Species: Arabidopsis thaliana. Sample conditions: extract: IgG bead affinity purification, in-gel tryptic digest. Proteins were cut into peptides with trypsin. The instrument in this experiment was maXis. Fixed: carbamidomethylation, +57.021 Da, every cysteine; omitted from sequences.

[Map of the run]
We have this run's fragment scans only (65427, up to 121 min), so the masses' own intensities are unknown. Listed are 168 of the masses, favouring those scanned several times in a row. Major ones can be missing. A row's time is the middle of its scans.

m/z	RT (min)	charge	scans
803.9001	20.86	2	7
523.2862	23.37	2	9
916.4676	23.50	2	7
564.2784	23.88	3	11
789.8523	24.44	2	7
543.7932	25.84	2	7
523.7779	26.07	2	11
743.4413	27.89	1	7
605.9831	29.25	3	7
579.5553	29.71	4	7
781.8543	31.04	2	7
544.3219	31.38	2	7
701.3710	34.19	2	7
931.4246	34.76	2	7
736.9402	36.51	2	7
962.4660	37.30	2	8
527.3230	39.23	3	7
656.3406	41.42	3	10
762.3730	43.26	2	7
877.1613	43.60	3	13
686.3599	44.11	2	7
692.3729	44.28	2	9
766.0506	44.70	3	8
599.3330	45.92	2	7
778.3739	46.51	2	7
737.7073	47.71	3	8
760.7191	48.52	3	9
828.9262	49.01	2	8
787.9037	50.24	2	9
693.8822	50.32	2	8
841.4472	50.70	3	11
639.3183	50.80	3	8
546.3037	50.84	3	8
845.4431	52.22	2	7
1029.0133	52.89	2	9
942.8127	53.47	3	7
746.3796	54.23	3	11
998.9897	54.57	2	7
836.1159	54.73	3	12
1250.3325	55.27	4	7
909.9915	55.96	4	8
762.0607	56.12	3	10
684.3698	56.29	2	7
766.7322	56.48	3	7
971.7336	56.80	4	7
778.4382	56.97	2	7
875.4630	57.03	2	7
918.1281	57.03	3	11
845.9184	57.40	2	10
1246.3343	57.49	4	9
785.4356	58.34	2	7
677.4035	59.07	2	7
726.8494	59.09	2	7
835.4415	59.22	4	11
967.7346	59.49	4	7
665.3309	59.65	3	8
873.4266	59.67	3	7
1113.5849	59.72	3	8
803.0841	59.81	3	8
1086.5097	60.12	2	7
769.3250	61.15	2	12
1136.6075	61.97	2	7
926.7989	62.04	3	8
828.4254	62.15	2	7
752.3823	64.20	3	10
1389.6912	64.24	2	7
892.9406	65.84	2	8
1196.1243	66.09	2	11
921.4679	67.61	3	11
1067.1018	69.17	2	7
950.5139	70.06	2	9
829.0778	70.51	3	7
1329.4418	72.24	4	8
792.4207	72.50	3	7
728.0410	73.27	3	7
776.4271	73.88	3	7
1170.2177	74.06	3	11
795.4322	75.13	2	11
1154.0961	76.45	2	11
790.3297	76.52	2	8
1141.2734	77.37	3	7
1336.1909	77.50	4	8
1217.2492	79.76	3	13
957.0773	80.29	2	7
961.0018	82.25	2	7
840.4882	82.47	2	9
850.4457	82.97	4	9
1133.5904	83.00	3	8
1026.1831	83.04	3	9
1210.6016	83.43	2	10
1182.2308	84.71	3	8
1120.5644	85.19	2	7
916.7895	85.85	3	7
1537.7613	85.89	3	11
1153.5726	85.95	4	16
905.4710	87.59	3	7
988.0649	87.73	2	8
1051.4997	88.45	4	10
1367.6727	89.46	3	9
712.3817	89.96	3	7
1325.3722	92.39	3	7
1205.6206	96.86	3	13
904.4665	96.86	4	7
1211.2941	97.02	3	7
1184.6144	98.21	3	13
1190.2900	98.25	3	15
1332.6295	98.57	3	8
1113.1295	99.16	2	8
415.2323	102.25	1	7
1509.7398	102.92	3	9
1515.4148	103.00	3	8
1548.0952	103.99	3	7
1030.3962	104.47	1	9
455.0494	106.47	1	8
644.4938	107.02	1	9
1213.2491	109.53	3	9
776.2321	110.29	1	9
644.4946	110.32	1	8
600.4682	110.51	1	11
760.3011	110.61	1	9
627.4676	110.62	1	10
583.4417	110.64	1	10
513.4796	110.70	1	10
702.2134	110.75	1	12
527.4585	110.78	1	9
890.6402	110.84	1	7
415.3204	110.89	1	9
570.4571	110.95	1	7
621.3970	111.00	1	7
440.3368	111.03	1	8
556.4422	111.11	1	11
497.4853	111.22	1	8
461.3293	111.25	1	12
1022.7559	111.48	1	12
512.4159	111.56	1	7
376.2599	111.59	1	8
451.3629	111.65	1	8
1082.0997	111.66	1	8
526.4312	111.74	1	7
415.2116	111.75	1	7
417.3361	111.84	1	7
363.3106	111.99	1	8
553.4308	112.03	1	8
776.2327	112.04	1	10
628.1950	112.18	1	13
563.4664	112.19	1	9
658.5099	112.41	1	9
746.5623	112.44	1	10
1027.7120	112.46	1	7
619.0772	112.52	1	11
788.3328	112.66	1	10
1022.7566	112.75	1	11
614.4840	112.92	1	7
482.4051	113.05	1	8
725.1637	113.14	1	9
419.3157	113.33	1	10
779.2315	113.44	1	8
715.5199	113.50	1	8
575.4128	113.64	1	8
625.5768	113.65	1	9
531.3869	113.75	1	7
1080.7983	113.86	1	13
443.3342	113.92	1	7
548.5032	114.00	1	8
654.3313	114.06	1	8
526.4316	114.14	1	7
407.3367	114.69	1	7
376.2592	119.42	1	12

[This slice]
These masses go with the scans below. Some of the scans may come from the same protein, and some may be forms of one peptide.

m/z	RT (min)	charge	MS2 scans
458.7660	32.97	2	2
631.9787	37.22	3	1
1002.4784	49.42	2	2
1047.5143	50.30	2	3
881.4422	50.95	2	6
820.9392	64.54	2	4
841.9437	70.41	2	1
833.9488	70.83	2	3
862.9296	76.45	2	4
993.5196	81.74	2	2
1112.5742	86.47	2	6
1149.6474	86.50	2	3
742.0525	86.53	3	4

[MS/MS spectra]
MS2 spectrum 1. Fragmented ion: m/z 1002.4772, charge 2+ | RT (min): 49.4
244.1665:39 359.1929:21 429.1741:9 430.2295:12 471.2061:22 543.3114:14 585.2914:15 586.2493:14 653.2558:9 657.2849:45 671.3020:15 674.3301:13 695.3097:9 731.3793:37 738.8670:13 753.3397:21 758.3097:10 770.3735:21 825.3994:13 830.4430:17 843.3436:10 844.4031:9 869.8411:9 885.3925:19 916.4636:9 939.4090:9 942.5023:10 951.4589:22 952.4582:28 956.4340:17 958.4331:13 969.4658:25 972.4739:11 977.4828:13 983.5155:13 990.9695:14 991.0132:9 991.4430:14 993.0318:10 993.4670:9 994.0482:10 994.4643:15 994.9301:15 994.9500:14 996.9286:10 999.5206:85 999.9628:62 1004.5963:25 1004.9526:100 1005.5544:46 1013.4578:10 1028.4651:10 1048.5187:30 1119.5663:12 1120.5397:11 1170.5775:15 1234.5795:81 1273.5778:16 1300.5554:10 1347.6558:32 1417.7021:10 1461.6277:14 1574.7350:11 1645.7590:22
First choice: VENQDAIDAAM(ox)VGMLADPK (confidence 99%)
Source protein: ATPase 2, plasma membrane-type (AHA2, P19456) (or a close relative)
Peaks accounted for: 244.1665 = y(2), 359.1929 = y(3), 430.2295 = y(4), 543.3114 = y(5), 731.3793 = y(7), 830.4430 = y(8), 977.4828 = y(9), 1048.5187 = y(10), 1119.5663 = y(11), 1234.5795 = y(12), 1347.6558 = y(13), 674.3301 = y(13)++, 586.2493 = b(5), 657.2849 = b(6), 770.3735 = b(7), 885.3925 = b(8), 956.4340 = b(9), 1273.5778 = b(12), 1461.6277 = b(14), 1574.7350 = b(15), 1645.7590 = b(16), 1170.5775 = y(12)-CH4SO, 753.3397 = b(7)-NH3, 939.4090 = b(9)-NH3, 993.4670 = p-H2O++, 429.1741 = NQDA internal

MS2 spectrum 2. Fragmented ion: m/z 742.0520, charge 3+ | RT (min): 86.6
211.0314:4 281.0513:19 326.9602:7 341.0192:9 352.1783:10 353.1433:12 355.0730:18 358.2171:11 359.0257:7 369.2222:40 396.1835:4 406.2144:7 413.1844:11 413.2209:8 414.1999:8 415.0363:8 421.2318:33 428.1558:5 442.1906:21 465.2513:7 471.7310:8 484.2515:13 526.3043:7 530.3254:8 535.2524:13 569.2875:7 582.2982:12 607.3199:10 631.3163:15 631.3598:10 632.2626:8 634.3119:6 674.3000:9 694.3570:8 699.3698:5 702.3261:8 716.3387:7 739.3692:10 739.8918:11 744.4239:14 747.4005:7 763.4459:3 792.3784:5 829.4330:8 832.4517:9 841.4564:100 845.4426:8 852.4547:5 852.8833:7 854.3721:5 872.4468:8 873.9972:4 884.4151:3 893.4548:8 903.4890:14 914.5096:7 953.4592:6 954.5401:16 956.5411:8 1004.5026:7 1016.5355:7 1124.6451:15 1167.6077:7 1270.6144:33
First choice: ESPGAPWEFVGLLPLFDPPR (confidence 90%)
Source protein: ATPase 2, plasma membrane-type (AHA2, P19456)
Peaks accounted for: 369.2222 = y(3), 484.2515 = y(4), 631.3163 = y(5), 841.4564 = y(7), 421.2318 = y(7)++, 954.5401 = y(8), 1124.6451 = y(10), 442.1906 = b(5), 854.3721 = b(8), 1270.6144 = b(12), 353.1433 = b(4)-H2O, 414.1999 = a(5), 413.1844 = PWE internal, 716.3387 = PWEFVG internal

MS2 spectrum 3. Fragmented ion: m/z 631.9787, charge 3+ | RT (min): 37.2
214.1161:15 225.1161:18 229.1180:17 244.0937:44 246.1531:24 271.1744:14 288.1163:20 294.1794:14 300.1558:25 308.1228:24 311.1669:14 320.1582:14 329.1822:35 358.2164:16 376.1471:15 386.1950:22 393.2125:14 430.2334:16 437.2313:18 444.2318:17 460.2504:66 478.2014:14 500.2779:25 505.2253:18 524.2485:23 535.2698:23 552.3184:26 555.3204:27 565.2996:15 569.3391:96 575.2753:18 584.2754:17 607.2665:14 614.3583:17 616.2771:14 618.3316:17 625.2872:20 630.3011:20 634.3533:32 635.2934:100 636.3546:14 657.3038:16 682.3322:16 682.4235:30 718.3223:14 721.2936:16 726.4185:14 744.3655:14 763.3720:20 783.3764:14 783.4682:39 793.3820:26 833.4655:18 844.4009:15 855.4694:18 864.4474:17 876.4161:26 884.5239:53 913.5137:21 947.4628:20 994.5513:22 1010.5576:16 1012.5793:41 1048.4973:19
First choice: LGMGTNM(ox)YPSSALLGTHK (confidence 45%) or LGM(ox)GTNMYPSSALLGTHK (confidence 15%)
Source protein: ATPase 2, plasma membrane-type (AHA2, P19456), if the peptide is right
Peaks accounted for under the best match: 555.3204 = y(5), 913.5137 = y(9), 1010.5576 = y(10), 575.2753 = y(16)+++, 721.2936 = b(7), 657.3038 = b(7)-CH4SO, 947.4628 = p++

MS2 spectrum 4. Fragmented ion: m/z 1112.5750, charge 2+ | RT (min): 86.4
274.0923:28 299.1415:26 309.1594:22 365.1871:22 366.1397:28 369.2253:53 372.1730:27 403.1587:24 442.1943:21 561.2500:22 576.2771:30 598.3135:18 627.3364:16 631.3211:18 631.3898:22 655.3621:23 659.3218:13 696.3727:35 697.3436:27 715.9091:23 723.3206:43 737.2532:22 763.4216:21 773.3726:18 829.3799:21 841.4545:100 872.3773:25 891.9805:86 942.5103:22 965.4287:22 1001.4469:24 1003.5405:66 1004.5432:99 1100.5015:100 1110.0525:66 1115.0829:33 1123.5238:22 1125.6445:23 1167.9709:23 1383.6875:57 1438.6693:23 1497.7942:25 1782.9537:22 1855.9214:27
Same neutral mass as scan 2, at another charge and at about the same time. Shared peaks include that scan's b(5), y(3), y(5) and y(7).
First choice: ESPGAPWEFVGLLPLFDPPR (confidence 90%)
Source protein: ATPase 2, plasma membrane-type (AHA2, P19456)
Peaks accounted for: 369.2253 = y(3), 631.3211 = y(5), 841.4545 = y(7), 1782.9537 = y(15), 891.9805 = y(15)++, 1004.5432 = y(18)++, 442.1943 = b(5), 1001.4469 = b(9), 1100.5015 = b(10), 1383.6875 = b(13), 1855.9214 = b(17), 659.3218 = PWEFV internal

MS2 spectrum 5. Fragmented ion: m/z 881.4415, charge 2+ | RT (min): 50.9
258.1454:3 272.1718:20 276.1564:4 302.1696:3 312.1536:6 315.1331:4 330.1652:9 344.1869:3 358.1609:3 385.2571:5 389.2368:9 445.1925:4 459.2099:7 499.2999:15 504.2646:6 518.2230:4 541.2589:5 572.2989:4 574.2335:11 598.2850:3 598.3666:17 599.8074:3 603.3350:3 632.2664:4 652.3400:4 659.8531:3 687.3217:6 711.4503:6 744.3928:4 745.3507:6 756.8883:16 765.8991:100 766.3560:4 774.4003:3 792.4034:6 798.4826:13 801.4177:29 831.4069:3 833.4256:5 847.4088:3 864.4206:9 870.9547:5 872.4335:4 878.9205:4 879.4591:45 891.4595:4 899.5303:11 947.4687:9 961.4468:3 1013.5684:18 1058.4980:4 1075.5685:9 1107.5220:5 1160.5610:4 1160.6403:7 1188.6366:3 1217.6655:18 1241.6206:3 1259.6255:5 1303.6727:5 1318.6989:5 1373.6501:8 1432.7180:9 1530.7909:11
First choice: (ac)-SSLEDIKNETVDLEK (confidence 99%)
Source protein: ATPase 2, plasma membrane-type (AHA2, P19456)
Peaks accounted for: 276.1564 = y(2), 389.2368 = y(3), 504.2646 = y(4), 603.3350 = y(5), 833.4256 = y(7), 947.4687 = y(8), 1075.5685 = y(9), 1188.6366 = y(10), 1303.6727 = y(11), 652.3400 = y(11)++, 1432.7180 = y(12), 330.1652 = b(3), 459.2099 = b(4), 574.2335 = b(5), 687.3217 = b(6), 1058.4980 = b(9), 1373.6501 = b(12), 258.1454 = y(2)-H2O, 312.1536 = b(3)-H2O, 302.1696 = a(3), 872.4335 = p-H2O++, 358.1609 = LED internal, 445.1925 = SLED internal

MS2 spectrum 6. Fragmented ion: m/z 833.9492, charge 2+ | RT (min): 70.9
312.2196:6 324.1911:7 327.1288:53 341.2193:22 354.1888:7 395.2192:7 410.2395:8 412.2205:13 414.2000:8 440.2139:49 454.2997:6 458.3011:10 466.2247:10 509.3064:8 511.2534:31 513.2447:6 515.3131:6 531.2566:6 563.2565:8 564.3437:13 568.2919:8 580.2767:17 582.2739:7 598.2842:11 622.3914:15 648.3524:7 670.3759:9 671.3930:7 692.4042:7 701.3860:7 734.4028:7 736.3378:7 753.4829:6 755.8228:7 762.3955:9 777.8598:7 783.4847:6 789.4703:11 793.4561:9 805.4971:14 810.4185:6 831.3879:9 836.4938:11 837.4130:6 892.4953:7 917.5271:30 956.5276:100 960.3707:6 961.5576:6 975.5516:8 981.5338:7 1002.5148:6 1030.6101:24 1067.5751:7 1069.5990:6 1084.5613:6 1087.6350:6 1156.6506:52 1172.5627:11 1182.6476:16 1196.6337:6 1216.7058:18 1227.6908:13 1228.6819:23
First choice: (+26)-DANLASIPVEELIEK (confidence 40%)
Source protein: ATPase 2, plasma membrane-type (AHA2, P19456), if the peptide is right
Peaks accounted for: 956.5276 = y(8), 1069.5990 = y(9), 1156.6506 = y(10), 1227.6908 = y(11), 327.1288 = b(3), 440.2139 = b(4), 511.2534 = b(5), 598.2842 = b(6), 580.2767 = b(6)-H2O, 412.2205 = a(4)

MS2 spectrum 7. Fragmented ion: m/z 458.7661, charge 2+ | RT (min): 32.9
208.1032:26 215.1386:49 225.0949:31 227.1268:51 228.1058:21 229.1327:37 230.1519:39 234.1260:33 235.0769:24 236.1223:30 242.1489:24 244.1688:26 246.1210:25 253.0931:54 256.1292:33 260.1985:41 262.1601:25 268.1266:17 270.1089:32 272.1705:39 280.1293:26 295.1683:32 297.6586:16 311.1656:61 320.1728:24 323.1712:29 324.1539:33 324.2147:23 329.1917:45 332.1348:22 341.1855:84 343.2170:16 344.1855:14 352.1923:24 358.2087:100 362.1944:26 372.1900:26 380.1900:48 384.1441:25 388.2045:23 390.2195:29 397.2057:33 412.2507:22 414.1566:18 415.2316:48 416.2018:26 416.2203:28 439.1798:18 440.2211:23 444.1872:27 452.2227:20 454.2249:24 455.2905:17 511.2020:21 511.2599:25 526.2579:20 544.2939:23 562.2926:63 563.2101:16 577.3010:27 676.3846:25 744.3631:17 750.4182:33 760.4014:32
First choice: IQIFGPNK (confidence 40%) or LQIFGPNK (confidence 15%)
Source protein: ATPase 2, plasma membrane-type (AHA2, P19456) (or a close relative), if the peptide is right
Peaks accounted for under the best match: 358.2087 = y(3), 415.2316 = y(4), 562.2926 = y(5), 242.1489 = b(2), 341.1855 = y(3)-NH3

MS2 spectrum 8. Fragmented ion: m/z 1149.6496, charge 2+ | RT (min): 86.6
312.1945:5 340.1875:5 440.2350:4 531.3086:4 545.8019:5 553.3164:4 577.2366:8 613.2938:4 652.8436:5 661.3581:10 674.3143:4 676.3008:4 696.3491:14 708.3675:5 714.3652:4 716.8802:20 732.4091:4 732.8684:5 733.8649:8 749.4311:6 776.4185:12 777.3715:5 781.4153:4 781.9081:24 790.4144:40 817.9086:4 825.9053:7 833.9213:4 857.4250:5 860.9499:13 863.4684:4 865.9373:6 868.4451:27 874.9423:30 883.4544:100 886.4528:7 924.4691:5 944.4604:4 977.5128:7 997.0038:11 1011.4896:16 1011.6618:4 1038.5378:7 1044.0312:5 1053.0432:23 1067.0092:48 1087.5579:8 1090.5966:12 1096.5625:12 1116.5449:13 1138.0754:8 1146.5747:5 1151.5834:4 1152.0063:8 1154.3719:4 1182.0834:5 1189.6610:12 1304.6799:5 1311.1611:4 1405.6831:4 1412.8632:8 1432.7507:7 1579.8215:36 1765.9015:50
First choice: GASDIVLTEPGLSVIISAVLTSR (confidence 60%)
Source protein: ATPase 2, plasma membrane-type (AHA2, P19456) (or a close relative), if the peptide is right
Peaks accounted for: 1412.8632 = y(14), 886.4528 = b(9), 868.4451 = b(9)-H2O

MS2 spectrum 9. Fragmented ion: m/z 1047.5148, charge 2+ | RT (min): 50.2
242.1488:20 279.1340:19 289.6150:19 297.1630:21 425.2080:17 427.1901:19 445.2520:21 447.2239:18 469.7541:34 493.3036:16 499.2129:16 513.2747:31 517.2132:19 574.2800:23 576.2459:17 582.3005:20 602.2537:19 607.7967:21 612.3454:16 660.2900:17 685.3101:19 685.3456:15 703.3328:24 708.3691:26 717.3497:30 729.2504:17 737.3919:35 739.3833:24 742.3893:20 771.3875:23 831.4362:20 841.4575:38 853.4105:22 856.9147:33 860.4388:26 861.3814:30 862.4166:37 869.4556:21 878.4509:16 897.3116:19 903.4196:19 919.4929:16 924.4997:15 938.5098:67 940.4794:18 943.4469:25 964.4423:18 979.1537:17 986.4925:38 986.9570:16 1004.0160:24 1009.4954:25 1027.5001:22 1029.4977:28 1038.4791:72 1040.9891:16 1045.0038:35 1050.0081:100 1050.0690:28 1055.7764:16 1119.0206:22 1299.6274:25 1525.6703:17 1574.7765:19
First choice: unidentified

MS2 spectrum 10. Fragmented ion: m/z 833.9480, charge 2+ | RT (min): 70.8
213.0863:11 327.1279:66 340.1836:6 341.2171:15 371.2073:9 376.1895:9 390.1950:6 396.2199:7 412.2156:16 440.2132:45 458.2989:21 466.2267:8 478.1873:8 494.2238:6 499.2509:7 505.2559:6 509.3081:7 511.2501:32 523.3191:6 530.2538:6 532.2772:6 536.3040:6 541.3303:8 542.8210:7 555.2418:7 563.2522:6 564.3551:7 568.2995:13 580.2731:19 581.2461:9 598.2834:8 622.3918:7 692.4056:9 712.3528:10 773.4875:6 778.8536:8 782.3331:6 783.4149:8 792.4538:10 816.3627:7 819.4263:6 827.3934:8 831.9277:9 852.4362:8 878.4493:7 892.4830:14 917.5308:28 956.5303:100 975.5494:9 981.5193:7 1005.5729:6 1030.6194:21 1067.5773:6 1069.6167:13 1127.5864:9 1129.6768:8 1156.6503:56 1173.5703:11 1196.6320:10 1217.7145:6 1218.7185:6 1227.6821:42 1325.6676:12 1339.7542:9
First choice: (+26)-DANLASIPVEELIEK (confidence 40%)
Source protein: ATPase 2, plasma membrane-type (AHA2, P19456), if the peptide is right
Peaks accounted for: 956.5303 = y(8), 1069.6167 = y(9), 1156.6503 = y(10), 1227.6821 = y(11), 213.0863 = b(2), 327.1279 = b(3), 440.2132 = b(4), 511.2501 = b(5), 598.2834 = b(6), 494.2238 = b(5)-NH3, 580.2731 = b(6)-H2O, 412.2156 = a(4), 568.2995 = PVEEL internal

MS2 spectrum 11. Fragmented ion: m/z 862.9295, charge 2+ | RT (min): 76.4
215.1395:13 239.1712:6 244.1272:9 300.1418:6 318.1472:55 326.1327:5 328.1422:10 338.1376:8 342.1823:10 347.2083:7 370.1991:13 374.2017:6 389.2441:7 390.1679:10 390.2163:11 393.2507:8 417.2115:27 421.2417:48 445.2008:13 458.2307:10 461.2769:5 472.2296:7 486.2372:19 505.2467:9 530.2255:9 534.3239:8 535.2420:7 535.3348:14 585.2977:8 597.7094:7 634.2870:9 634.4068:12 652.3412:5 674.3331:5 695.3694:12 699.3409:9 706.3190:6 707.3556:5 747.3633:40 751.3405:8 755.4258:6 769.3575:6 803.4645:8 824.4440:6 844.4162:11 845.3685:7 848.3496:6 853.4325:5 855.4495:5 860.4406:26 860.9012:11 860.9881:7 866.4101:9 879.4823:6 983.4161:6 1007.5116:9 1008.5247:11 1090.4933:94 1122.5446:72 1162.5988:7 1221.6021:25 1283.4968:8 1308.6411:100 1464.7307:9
First choice: not identified

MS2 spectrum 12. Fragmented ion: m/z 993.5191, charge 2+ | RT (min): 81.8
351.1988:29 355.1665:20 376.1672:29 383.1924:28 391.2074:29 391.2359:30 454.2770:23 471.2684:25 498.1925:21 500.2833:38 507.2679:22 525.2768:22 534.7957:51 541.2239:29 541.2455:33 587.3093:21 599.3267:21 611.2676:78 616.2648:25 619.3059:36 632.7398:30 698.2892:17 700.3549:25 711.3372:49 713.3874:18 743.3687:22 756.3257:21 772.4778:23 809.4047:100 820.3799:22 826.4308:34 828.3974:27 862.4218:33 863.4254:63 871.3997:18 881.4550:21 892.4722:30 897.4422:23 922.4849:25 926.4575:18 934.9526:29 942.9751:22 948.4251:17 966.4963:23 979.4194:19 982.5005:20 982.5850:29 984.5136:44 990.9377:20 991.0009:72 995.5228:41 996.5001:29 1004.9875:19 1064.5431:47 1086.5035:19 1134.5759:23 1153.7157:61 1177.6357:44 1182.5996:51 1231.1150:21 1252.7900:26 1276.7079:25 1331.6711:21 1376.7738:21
First choice: (pyro)-QGEIEAVVIATGVHTFFGK (confidence 75%) or (pyro)-QGELEAVVIATGVHTFFGK (confidence 10%)
Source protein: ATPase 2, plasma membrane-type (AHA2, P19456) (or a close relative)
Peaks accounted for under the best match: 351.1988 = y(3), 599.3267 = y(5), 892.4722 = y(8), 1064.5431 = y(10), 1177.6357 = y(11), 1276.7079 = y(12), 611.2676 = b(6), 809.4047 = b(8), 922.4849 = b(9), 1134.5759 = b(12)-NH3, 984.5136 = p-H2O++

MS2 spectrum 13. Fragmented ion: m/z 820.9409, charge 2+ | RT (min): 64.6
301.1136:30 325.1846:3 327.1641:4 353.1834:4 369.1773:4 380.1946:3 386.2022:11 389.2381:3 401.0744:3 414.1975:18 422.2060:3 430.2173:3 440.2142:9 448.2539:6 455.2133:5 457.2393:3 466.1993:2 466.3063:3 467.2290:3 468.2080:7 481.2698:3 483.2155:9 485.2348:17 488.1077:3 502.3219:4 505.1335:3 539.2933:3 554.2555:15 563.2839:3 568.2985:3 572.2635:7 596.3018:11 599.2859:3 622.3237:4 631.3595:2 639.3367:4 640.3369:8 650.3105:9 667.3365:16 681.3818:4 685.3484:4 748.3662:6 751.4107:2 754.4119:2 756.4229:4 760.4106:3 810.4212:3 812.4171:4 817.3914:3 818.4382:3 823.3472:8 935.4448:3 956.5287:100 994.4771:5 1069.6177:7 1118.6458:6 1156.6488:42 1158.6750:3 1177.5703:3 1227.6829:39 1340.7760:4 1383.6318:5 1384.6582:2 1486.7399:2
First choice: DANLASIPVEELIEK (confidence 99%)
Source protein: ATPase 2, plasma membrane-type (AHA2, P19456)
Peaks accounted for: 389.2381 = y(3), 502.3219 = y(4), 631.3595 = y(5), 760.4106 = y(6), 956.5287 = y(8), 1069.6177 = y(9), 1156.6488 = y(10), 1227.6829 = y(11), 1340.7760 = y(12), 301.1136 = b(3), 414.1975 = b(4), 485.2348 = b(5), 572.2635 = b(6), 685.3484 = b(7), 754.4119 = y(14)-H2O++, 467.2290 = b(5)-H2O, 468.2080 = b(5)-NH3, 554.2555 = b(6)-H2O, 667.3365 = b(7)-H2O, 386.2022 = a(4), 457.2393 = a(5), 812.4171 = p-NH3++, 455.2133 = PVEE internal, 568.2985 = PVEEL internal, 681.3818 = PVEELI internal

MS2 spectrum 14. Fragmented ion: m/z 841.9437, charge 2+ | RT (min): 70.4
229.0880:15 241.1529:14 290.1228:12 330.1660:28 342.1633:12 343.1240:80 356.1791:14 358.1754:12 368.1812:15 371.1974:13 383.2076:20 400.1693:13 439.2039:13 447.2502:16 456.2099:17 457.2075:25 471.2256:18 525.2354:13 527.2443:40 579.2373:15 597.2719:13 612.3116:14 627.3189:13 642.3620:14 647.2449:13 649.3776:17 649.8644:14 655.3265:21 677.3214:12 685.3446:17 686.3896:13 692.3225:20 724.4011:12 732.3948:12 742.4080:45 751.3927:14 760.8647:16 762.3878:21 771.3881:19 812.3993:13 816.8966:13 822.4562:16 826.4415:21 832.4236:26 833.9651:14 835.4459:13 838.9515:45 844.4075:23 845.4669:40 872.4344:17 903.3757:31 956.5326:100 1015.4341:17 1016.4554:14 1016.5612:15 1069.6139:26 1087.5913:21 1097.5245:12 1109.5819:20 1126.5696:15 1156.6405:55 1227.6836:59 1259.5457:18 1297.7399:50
First choice: (ac)-DANLASIPVEELIEK (confidence 40%)
Source protein: ATPase 2, plasma membrane-type (AHA2, P19456), if the peptide is right
Peaks accounted for: 956.5326 = y(8), 1069.6139 = y(9), 1156.6405 = y(10), 1227.6836 = y(11), 343.1240 = b(3), 456.2099 = b(4), 527.2443 = b(5), 742.4080 = y(6)-H2O

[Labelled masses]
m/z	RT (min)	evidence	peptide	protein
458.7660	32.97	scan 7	IQIFGPNK (only a guess)	AHA2 (or a close relative), if the peptide is right
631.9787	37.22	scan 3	LGMGTNM(ox)YPSSALLGTHK (only a guess)	AHA2, if the peptide is right
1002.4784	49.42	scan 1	VENQDAIDAAM(ox)VGMLADPK	AHA2 (or a close relative)
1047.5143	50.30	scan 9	not assigned	-
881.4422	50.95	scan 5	(ac)-SSLEDIKNETVDLEK	AHA2
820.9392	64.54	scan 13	DANLASIPVEELIEK	AHA2
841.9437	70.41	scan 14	(ac)-DANLASIPVEELIEK (only a guess)	AHA2, if the peptide is right
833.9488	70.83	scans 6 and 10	(+26)-DANLASIPVEELIEK (only a guess)	AHA2, if the peptide is right
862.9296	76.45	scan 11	not assigned	-
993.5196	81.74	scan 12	(pyro)-QGEIEAVVIATGVHTFFGK (I or L uncertain)	AHA2 (or a close relative)
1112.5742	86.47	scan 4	ESPGAPWEFVGLLPLFDPPR	AHA2
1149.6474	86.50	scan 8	GASDIVLTEPGLSVIISAVLTSR (uncertain)	AHA2 (or a close relative), if the peptide is right
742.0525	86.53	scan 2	ESPGAPWEFVGLLPLFDPPR	AHA2

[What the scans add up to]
- Scans 1, 2, 4, 5, 12 and 13: 5 peptides of ATPase 2, plasma membrane-type (AHA2, P19456). These scans cover residues 2-16, 204-222, 368-386, 471-490 and 543-557 of its 948 residues. 2 of the peptides could also come from a close relative. Scans 3, 6, 7, 8, 10 and 14 may belong here too.